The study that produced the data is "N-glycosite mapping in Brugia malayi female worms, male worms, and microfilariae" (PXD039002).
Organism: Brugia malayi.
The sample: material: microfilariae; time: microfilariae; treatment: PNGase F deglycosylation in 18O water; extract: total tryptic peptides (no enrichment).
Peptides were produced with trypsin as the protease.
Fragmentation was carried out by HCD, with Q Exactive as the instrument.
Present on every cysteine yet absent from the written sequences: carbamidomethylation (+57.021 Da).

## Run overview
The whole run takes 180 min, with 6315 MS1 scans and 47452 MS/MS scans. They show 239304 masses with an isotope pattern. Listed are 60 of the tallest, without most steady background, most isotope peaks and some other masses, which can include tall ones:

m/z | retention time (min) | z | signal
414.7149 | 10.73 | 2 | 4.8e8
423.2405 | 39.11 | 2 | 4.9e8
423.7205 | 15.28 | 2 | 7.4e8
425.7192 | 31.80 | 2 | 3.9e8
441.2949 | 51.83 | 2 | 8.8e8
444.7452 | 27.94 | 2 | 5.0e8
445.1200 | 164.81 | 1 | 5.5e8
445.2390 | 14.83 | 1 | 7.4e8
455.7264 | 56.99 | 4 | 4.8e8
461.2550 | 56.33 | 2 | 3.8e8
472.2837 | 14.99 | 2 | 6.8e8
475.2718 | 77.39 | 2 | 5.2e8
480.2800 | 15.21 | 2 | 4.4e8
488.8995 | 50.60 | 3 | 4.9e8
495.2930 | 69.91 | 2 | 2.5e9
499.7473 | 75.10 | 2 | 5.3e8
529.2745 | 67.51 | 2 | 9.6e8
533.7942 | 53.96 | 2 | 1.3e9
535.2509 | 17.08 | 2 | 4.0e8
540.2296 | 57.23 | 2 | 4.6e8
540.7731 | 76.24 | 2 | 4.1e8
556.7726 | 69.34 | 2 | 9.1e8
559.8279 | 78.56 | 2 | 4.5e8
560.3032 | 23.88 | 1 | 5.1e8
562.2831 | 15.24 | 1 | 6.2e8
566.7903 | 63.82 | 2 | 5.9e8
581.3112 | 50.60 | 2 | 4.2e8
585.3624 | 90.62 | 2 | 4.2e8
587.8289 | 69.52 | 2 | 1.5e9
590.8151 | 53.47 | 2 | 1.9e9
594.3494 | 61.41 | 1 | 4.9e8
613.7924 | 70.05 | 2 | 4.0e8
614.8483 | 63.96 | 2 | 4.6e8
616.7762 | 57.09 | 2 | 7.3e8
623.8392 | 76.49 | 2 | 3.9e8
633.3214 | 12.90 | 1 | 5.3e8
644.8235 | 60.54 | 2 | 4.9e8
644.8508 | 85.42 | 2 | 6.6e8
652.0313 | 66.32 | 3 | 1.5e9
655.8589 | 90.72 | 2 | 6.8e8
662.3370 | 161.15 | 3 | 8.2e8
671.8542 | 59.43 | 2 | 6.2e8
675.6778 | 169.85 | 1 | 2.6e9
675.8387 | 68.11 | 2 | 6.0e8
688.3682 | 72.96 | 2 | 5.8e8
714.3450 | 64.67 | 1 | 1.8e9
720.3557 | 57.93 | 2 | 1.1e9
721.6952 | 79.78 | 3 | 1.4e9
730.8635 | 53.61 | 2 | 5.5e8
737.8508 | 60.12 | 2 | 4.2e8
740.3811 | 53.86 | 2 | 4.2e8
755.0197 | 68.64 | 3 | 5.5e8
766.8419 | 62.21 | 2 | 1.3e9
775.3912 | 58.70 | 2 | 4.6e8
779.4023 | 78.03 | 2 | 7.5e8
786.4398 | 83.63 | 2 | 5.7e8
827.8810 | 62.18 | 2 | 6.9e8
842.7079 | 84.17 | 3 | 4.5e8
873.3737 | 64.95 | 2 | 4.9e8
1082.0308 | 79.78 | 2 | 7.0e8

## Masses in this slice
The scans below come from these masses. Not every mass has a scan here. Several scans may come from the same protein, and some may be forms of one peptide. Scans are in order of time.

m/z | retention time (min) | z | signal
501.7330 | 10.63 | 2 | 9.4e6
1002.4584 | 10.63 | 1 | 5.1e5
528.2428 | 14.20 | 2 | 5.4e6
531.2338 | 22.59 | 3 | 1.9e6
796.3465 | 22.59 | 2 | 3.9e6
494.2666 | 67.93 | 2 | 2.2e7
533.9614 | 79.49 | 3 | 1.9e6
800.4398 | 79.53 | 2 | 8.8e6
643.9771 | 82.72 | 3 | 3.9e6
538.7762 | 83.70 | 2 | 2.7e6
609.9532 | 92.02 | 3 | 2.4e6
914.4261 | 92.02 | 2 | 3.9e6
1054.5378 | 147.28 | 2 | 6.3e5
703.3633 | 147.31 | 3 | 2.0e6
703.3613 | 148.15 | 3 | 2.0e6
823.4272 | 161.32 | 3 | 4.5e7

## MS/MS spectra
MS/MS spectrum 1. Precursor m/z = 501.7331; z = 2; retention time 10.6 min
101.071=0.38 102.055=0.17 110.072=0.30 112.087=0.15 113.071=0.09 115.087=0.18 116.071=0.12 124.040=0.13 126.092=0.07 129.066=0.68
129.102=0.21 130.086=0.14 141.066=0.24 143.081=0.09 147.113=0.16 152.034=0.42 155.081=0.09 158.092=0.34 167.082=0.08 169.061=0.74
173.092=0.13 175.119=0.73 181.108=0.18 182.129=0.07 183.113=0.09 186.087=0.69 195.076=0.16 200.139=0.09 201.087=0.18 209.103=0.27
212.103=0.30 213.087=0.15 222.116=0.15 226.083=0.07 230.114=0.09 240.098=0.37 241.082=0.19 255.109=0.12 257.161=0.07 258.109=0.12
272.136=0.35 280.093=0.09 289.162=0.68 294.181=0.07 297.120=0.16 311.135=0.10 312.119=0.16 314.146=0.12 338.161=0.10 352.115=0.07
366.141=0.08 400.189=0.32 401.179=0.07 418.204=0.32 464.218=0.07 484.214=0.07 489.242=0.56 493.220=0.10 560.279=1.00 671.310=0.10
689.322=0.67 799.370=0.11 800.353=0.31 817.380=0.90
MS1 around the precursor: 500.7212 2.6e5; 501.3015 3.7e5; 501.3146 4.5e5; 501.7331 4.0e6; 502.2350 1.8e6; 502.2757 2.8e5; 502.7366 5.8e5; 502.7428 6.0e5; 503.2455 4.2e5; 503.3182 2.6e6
Assignment: GQQEAAENR (confident, 99%)
Protein: Vinculin (Bma-deb-1, A0A0K0JS71)
Ion assignments: 101.071 Imm-Q; 102.055 Imm-E; 112.087 Imm-R-NH3; 115.087 int. AA-CO; 143.081 int. AA; 158.092 a2; 169.061 b2-NH3; 173.092 int. EA-CO; 175.119 y1; 186.087 b2; 201.087 int. EA; 230.114 int. QE-CO; 240.098 int. QE-H2O; 258.109 int. QE; 272.136 y2-NH3; 289.162 y2; 297.120 b3-NH3; 314.146 b3; 401.179 y3-NH3; 418.204 y3; 464.218 y8-H2O²⁺; 489.242 y4; 493.220 prec-NH3²⁺; 560.279 y5; 671.310 y6-H2O; 689.322 y6; 799.370 y7-H2O; 800.353 y7-NH3; 817.380 y7

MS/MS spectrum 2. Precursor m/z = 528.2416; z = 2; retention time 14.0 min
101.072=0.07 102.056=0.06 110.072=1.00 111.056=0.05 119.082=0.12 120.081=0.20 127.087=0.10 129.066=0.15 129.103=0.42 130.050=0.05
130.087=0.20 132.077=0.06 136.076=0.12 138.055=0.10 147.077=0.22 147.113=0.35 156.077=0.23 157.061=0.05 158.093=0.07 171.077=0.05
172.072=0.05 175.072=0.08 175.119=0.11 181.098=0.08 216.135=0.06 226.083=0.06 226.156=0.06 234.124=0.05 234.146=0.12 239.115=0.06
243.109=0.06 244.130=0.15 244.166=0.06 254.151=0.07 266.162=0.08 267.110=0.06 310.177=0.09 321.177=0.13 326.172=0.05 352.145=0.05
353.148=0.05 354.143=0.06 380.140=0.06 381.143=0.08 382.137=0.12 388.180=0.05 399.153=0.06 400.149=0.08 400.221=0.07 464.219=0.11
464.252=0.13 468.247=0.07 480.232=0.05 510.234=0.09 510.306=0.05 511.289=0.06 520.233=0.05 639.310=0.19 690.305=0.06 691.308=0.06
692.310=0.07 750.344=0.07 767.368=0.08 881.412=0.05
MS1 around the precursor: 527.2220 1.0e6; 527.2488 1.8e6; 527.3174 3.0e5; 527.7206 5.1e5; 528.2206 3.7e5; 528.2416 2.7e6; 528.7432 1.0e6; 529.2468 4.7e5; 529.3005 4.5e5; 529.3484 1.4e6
Assignment: SSNQGNFSSK (confident, 99%)
Protein: NudC domain-containing protein 1 (Bm4688, A0A0I9R2R9)
Ion assignments: 101.072 Imm-Q; 120.081 Imm-F; 129.103 y1-H2O; 130.087 y1-NH3; 147.077 a2; 147.113 y1; 157.061 b2-H2O; 175.072 b2; 216.135 y2-H2O; 234.146 y2; 321.177 y3; 400.149 b4-NH3; 468.247 y4; 639.310 y6; 750.344 y7-NH3; 767.368 y7; 881.412 y8

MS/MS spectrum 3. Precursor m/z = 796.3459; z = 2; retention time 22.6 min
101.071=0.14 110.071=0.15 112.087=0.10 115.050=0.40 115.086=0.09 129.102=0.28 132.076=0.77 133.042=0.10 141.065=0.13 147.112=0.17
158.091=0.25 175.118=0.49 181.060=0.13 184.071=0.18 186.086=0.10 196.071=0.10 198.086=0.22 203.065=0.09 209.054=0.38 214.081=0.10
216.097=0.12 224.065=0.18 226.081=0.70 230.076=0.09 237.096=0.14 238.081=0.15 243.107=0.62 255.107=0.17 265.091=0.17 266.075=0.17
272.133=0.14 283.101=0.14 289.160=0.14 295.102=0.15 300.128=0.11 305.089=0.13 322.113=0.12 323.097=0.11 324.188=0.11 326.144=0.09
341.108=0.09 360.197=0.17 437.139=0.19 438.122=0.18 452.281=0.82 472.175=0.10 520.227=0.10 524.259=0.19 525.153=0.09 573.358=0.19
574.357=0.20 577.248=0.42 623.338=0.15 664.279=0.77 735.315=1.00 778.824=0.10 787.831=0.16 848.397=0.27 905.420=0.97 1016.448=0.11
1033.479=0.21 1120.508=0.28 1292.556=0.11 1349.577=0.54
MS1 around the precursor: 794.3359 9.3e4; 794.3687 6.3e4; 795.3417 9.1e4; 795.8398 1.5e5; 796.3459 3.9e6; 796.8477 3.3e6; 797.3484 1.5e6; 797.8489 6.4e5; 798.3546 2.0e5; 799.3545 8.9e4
Assignment: NQGGDSQGLASGCANR (confident, 99%)
Protein: Vinculin (Bma-deb-1, A0A0K0JS71)
Ion assignments: 101.071 Imm-Q; 112.087 Imm-R-NH3; 115.050 int. GG; 133.042 Imm-C(cam); 158.091 y1-NH3; 175.118 y1; 186.086 int. QG; 198.086 int. SQ-H2O; 203.065 int. DS; 216.097 int. SQ; 226.081 b2-NH3; 230.076 int. GGD; 243.107 b2; 272.133 a3; 283.101 b3-NH3; 289.160 y2; 300.128 b3; 305.089 int. SGC; 360.197 y3; 472.175 b5; 520.227 y4; 577.248 y5; 664.279 y6; 735.315 y7; 787.831 prec-NH3²⁺; 848.397 y8; 905.420 y9; 1016.448 y10-NH3; 1033.479 y10; 1120.508 y11; 1292.556 y13; 1349.577 y14

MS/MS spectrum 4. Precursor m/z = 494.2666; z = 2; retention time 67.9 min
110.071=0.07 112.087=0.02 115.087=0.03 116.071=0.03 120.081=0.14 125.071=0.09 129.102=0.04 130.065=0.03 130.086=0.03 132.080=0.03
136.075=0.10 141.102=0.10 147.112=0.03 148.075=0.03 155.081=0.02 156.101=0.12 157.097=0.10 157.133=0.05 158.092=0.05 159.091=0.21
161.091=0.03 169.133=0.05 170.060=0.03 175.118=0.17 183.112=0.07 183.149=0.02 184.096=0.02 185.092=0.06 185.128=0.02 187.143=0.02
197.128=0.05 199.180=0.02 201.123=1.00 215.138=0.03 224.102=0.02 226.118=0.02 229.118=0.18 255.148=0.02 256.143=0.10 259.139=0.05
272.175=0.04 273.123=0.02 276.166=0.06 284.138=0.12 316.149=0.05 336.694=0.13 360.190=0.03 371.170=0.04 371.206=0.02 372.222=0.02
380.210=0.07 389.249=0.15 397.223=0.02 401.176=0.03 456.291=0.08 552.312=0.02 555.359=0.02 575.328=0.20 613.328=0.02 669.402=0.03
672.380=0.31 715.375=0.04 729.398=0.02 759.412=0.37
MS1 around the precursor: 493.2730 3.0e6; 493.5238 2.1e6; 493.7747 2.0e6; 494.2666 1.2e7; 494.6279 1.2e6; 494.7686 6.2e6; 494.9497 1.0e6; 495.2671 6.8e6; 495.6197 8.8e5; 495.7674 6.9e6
Assignment: DISPWLTR (confident, 99%)
Protein: Vinculin (Bma-deb-1, A0A0K0JS71)
Ion assignments: 112.087 Imm-R-NH3; 157.097 int. SP-CO; 158.092 y1-NH3; 159.091 Imm-W; 175.118 y1; 185.092 int. SP; 187.143 int. LT-CO; 197.128 int. LT-H2O; 201.123 a2; 215.138 int. LT; 229.118 b2; 256.143 int. PW-CO; 259.139 y2-NH3; 276.166 y2; 284.138 int. PW; 316.149 b3; 336.694 y5²⁺; 371.170 int. SPW; 371.206 y6-H2O²⁺; 372.222 y3-NH3; 380.210 y6²⁺; 389.249 y3; 397.223 int. PWL; 575.328 y4; 672.380 y5; 759.412 y6

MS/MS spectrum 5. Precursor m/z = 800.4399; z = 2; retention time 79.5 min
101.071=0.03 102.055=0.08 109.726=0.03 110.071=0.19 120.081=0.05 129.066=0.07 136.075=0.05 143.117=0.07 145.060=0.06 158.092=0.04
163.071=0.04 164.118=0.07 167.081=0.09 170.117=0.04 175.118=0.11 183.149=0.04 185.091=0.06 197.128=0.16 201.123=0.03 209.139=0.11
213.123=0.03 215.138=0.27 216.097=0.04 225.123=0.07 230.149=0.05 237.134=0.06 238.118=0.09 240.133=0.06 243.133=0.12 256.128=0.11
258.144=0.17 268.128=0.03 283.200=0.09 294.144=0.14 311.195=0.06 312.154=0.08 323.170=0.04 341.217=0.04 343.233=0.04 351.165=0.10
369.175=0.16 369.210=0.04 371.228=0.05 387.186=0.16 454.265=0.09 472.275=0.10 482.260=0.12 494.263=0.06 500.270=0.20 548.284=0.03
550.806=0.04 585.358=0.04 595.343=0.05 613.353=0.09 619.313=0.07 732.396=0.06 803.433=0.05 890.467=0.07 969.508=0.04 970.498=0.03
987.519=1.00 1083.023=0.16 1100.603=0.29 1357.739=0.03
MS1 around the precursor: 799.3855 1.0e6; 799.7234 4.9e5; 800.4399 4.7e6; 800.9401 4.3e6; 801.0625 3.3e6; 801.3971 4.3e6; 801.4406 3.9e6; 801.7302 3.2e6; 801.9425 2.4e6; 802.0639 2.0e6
Assignment: EISGILPSALTNTQR (confident, 99%)
Protein: Vinculin (Bma-deb-1, A0A0K0JS71)
Ion assignments: 101.071 Imm-Q; 102.055 a1; 145.060 int. SG; 158.092 y1-NH3; 167.081 int. PS-H2O; 175.118 y1; 185.091 int. PS; 201.123 int. IS; 215.138 a2; 216.097 int. TN; 225.123 b2-H2O; 238.118 int. PSA-H2O; 240.133 int. ISG-H2O; 243.133 b2; 256.128 int. PSA; 258.144 int. ISG; 312.154 b3-H2O; 369.175 b4-H2O; 369.210 int. LPSA; 371.228 int. ISGI; 387.186 b4; 472.275 a5; 482.260 b5-H2O; 494.263 y9²⁺; 500.270 b5; 550.806 y10²⁺; 585.358 a6; 595.343 b6-H2O; 613.353 b6; 619.313 y5; 732.396 y6; 803.433 y7; 890.467 y8; 969.508 y9-H2O; 970.498 y9-NH3; 987.519 y9; 1100.603 y10; 1357.739 y13

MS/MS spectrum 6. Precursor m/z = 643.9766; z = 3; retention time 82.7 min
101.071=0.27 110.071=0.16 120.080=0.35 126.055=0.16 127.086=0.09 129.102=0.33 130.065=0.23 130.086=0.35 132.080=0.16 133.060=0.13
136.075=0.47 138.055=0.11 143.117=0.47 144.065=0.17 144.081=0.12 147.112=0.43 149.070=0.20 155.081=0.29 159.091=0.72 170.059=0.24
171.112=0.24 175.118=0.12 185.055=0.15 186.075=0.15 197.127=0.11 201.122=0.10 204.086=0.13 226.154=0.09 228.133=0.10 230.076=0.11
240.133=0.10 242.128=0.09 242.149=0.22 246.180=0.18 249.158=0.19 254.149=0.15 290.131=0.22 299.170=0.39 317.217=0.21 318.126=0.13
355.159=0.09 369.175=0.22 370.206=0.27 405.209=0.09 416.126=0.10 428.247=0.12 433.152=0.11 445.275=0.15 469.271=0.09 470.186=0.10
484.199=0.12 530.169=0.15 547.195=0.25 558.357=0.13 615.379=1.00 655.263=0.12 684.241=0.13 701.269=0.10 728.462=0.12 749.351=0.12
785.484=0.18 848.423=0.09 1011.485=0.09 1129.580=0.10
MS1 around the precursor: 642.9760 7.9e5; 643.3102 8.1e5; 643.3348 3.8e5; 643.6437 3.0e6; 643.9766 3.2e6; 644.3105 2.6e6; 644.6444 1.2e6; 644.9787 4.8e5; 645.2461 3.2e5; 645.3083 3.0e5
Assignment: WMDNPGVDDNGLGLQAVK isolated at M+1 (confident, 99%)
Protein: Vinculin (Bma-deb-1, A0A0K0JS71)
Ion assignments: 101.071 Imm-Q; 129.102 y1-H2O; 130.086 y1-NH3; 147.112 y1; 159.091 Imm-W; 228.133 int. GLG; 246.180 y2; 254.149 int. PGV; 290.131 a2; 299.170 int. GLQ; 317.217 y3; 318.126 b2; 369.175 int. PGVD; 370.206 int. GLQA; 428.247 y4-NH3; 433.152 b3; 445.275 y4; 484.199 int. PGVDD; 530.169 b4-NH3; 547.195 b4; 558.357 y5; 615.379 y6; 684.241 b6-NH3; 701.269 b6; 728.462 y7; 785.484 y8; 1129.580 y11

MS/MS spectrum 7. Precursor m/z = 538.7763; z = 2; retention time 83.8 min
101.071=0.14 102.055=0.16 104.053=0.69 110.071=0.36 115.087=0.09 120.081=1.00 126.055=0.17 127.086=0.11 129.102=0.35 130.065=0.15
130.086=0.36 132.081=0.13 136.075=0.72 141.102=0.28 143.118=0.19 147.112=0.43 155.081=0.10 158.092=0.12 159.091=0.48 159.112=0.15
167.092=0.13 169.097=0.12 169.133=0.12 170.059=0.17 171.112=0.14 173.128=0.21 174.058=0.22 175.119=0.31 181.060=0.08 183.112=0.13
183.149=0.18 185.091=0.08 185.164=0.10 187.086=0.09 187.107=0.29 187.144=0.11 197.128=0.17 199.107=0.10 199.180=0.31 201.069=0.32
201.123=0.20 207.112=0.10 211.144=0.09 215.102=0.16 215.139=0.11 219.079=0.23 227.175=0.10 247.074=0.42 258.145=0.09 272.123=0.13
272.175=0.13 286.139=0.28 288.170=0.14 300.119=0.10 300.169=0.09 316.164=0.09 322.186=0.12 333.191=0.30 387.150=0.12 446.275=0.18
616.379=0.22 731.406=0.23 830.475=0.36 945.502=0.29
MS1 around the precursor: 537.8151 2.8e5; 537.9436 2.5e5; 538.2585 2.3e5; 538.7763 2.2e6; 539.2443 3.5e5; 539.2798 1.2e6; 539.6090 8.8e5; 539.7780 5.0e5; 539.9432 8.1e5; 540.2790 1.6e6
Assignment: MDVDGILWK (confident, 99%)
Protein: NudC domain-containing protein 1 (Bm4688, A0A0I9R2R9)
Ion assignments: 104.053 Imm-M; 129.102 y1-H2O; 130.086 y1-NH3; 147.112 y1; 159.091 Imm-W; 219.079 a2; 247.074 b2; 272.123 int. VDG; 286.139 int. DGI; 316.164 y2-NH3; 333.191 y2; 387.150 int. DVDG; 446.275 y3; 616.379 y5; 731.406 y6; 830.475 y7; 945.502 y8

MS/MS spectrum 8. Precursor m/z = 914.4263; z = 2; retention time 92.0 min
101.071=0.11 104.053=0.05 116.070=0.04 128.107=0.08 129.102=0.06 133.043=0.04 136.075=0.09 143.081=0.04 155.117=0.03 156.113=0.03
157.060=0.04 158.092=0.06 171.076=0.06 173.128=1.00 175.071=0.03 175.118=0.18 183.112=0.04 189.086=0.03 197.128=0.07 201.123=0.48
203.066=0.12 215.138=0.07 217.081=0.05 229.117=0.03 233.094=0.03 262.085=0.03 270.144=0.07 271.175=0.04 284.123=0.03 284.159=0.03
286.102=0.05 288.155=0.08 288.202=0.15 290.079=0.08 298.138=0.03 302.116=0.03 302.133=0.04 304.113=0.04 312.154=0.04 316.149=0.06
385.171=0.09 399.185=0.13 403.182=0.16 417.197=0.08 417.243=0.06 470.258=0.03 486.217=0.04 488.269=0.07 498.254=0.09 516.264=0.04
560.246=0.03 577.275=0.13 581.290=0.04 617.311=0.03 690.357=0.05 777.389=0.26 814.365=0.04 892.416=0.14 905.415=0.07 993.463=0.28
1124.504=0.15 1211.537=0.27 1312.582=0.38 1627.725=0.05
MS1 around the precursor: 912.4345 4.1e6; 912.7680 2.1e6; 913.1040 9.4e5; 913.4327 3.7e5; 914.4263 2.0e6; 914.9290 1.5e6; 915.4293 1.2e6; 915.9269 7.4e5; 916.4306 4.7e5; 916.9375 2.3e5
Assignment: TVSDITSMTDSLCELR (confident, 99%)
Protein: Vinculin (Bma-deb-1, A0A0K0JS71)
Ion assignments: 104.053 Imm-M; 133.043 Imm-C(cam); 158.092 y1-NH3; 171.076 int. TS-H2O; 173.128 a2; 175.071 int. SD-CO; 175.118 y1; 183.112 b2-H2O; 189.086 int. TS; 197.128 int. IT-H2O; 201.123 b2; 203.066 int. SD; 215.138 int. IT; 217.081 int. TD; 229.117 int. DI; 233.094 int. MT; 262.085 int. CE-CO; 270.144 b3-H2O; 271.175 y2-NH3; 284.123 int. VSD-H2O; 286.102 int. TDS-H2O; 288.155 b3; 288.202 y2; 290.079 int. CE; 298.138 int. SDI-H2O; 302.133 int. VSD; 304.113 int. TDS; 316.149 int. SDI; 385.171 b4-H2O; 403.182 b4; 417.197 int. SDIT; 417.243 y3; 488.269 a5; 498.254 b5-H2O; 516.264 b5; 560.246 y4-NH3; 577.275 y4; 617.311 b6; 690.357 y5; 777.389 y6; 814.365 y14²⁺; 892.416 y7; 905.415 prec-H2O²⁺; 993.463 y8; 1124.504 y9; 1211.537 y10; 1312.582 y11; 1627.725 y14

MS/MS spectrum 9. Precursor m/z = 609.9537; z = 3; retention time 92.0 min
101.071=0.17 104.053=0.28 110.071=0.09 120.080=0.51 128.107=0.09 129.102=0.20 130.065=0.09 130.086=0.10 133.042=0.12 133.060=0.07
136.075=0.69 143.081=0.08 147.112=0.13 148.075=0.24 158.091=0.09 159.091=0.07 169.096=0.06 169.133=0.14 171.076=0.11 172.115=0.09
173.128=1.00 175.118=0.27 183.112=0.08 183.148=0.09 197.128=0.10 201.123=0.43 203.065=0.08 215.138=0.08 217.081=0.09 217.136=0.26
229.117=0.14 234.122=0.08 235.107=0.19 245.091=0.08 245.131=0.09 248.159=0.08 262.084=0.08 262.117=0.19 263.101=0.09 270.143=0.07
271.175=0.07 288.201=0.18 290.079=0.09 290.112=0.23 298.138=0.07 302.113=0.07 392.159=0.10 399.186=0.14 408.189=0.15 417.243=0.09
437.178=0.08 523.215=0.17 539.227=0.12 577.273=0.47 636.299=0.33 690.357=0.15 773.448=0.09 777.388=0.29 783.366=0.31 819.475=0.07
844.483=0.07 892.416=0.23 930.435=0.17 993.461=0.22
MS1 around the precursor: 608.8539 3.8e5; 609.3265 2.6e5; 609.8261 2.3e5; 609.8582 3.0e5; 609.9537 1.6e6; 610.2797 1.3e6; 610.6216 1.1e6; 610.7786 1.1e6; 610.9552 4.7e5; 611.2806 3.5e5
The same neutral mass as scan 8, in a different charge state and at about the same time. Recurring here: that scan's y1, y2, y3, y4, y5, y6, y7 and y8.
Assignment: TVSDITSMTDSLCELR (confident, 99%)
Protein: Vinculin (Bma-deb-1, A0A0K0JS71)
Ion assignments: 104.053 Imm-M; 133.042 Imm-C(cam); 158.091 y1-NH3; 173.128 a2; 175.118 y1; 183.112 b2-H2O; 201.123 b2; 270.143 b3-H2O; 271.175 y2-NH3; 288.201 y2; 417.243 y3; 577.273 y4; 690.357 y5; 777.388 y6; 892.416 y7; 993.461 y8

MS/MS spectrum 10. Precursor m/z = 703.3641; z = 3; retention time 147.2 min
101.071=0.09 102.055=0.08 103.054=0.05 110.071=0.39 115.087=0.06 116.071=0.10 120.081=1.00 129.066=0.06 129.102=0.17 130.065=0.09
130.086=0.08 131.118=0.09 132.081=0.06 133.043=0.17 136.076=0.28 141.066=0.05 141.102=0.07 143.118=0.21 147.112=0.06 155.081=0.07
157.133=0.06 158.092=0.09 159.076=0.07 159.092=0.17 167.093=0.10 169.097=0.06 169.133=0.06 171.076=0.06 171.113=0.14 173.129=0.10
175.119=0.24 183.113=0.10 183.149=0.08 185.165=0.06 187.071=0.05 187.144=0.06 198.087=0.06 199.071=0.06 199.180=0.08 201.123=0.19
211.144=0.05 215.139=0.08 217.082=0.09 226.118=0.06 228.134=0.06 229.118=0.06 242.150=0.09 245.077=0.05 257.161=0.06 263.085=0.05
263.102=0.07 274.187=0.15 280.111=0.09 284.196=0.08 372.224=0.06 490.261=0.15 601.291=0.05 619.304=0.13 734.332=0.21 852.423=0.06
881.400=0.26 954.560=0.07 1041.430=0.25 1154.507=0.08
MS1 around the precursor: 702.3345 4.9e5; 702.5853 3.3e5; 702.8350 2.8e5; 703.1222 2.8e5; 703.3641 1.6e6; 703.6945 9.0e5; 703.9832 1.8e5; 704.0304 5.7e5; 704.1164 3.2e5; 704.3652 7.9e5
Assignment: GILQGTSALLLCFDESEVR (confident, 99%)
Protein: Vinculin (Bma-deb-1, A0A0K0JS71)
Ion assignments: 101.071 Imm-Q; 102.055 Imm-E; 120.081 Imm-F; 133.043 Imm-C(cam); 141.066 int. GT-H2O; 143.118 a2; 158.092 y1-NH3; 159.076 int. GT; 171.113 b2; 175.119 y1; 199.071 int. ES-H2O; 201.123 int. EV-CO; 217.082 int. ES; 229.118 int. EV; 242.150 int. LQ; 245.077 int. DE; 257.161 y2-NH3; 263.102 int. FD; 274.187 y2; 284.196 b3; 490.261 y4; 601.291 y5-H2O; 619.304 y5; 734.332 y6; 881.400 y7; 954.560 b10; 1041.430 y8; 1154.507 y9

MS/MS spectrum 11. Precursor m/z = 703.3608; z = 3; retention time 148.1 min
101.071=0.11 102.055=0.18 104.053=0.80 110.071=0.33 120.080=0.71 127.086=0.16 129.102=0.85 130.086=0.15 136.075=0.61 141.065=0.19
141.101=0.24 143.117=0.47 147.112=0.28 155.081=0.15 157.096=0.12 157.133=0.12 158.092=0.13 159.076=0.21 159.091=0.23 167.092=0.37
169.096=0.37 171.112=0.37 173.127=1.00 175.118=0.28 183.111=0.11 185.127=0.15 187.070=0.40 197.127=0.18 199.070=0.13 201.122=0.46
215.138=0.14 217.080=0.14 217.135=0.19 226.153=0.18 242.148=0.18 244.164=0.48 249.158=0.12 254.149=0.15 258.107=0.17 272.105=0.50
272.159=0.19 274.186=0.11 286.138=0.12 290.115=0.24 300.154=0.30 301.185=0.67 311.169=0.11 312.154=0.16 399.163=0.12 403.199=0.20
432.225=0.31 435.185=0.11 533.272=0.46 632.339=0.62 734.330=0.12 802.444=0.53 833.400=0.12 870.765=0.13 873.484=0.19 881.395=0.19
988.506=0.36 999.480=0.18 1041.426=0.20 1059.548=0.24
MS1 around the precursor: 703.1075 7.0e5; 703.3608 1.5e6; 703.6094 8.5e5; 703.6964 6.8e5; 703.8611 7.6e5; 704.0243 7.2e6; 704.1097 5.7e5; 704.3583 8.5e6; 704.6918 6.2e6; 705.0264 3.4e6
The same precursor as scan 10. The peaks in common include scan 10's b2, y1, y2, y6, y7 and y8.
Assignment: GILQGTSALLLCFDESEVR (fairly confident, 90%)
Protein: Vinculin (Bma-deb-1, A0A0K0JS71)
Ion assignments: 101.071 Imm-Q; 102.055 Imm-E; 120.080 Imm-F; 143.117 a2; 158.092 y1-NH3; 171.112 b2; 175.118 y1; 274.186 y2; 734.330 y6; 881.395 y7; 1041.426 y8

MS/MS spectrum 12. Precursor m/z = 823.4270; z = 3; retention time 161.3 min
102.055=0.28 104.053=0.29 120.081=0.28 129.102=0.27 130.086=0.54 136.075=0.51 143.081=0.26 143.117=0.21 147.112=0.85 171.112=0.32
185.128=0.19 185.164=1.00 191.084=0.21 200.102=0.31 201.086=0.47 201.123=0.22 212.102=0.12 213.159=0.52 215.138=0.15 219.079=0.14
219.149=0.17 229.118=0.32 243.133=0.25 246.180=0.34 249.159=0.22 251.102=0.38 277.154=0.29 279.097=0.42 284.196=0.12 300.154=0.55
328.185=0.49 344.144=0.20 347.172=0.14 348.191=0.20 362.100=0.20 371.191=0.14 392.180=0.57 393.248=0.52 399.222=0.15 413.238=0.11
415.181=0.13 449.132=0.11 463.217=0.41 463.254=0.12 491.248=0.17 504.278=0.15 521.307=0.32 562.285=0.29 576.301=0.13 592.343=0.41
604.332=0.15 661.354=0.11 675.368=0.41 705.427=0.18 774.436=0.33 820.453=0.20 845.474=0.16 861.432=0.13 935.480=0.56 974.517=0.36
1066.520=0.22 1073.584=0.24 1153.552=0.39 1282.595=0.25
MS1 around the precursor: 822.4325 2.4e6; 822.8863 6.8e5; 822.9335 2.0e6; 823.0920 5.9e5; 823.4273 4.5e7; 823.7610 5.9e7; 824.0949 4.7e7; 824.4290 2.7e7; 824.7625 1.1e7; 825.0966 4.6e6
Assignment: VLDYLAVAEVIESMDDLAQFVK (confident, 99%)
Protein: Vinculin (Bma-deb-1, A0A0K0JS71)
Ion assignments: 102.055 Imm-E; 104.053 Imm-M; 120.081 Imm-F; 129.102 y1-H2O; 130.086 y1-NH3; 136.075 Imm-Y; 143.117 int. AV-CO; 147.112 y1; 171.112 int. AV; 185.128 int. LA; 185.164 a2; 191.084 int. SM-CO; 200.102 int. AQ; 201.086 int. AE; 201.123 int. LD-CO; 213.159 b2; 215.138 int. IE-CO; 219.079 int. SM; 229.118 int. LD; 243.133 int. IE; 246.180 y2; 249.159 int. YL-CO; 251.102 int. DY-CO; 277.154 int. YL; 279.097 int. DY; 284.196 int. LAV; 300.154 int. VAE; 328.185 b3; 344.144 int. DDL; 347.172 int. AQF; 348.191 int. YLA; 362.100 int. MDD; 371.191 int. AVAE; 392.180 int. LDY; 393.248 y3; 399.222 int. VAEV; 413.238 int. AEVI; 415.181 int. DDLA; 449.132 int. SMDD; 463.217 int. DYLA; 463.254 a4; 491.248 b4; 504.278 y4-NH3; 521.307 y4; 592.343 y5; 604.332 b5; 675.368 b6; 705.427 y6; 774.436 b7; 820.453 y7; 845.474 b8; 935.480 y8; 974.517 b9; 1066.520 y9; 1073.584 b10; 1153.552 y10; 1282.595 y11

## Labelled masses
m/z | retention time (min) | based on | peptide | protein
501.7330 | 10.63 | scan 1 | GQQEAAENR | Bma-deb-1
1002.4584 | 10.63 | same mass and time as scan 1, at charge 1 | GQQEAAENR | Bma-deb-1
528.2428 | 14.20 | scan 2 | SSNQGNFSSK | NudC domain-containing protein 1 (A0A0I9R2R9)
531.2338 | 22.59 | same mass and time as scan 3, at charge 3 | NQGGDSQGLASGCANR | Bma-deb-1
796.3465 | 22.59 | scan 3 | NQGGDSQGLASGCANR | Bma-deb-1
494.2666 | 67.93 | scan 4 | DISPWLTR | Bma-deb-1
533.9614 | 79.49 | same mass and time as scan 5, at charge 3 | EISGILPSALTNTQR | Bma-deb-1
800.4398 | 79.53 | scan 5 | EISGILPSALTNTQR | Bma-deb-1
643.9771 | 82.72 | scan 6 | WMDNPGVDDNGLGLQAVK isolated at M+1 | Bma-deb-1
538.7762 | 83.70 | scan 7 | MDVDGILWK | NudC domain-containing protein 1 (A0A0I9R2R9)
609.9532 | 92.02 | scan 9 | TVSDITSMTDSLCELR | Bma-deb-1
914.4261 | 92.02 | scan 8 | TVSDITSMTDSLCELR | Bma-deb-1
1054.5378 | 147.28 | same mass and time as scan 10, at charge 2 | GILQGTSALLLCFDESEVR | Bma-deb-1
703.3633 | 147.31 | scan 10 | GILQGTSALLLCFDESEVR | Bma-deb-1
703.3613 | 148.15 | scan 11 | GILQGTSALLLCFDESEVR | Bma-deb-1
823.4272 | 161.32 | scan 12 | VLDYLAVAEVIESMDDLAQFVK | Bma-deb-1

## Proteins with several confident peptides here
- Scans 1, 3, 4, 5, 6, 8, 9, 10, 11 and 12: 8 peptides of Vinculin (Bma-deb-1, A0A0K0JS71). These scans cover residues 113-131, 140-169, 221-229, 323-354, 363-377 and 397-414 of its 992 residues.
- Scans 2 and 7: 2 peptides of NudC domain-containing protein 1 (Bm4688, A0A0I9R2R9). These scans cover residues 202-211 and 470-478 of its 603 residues.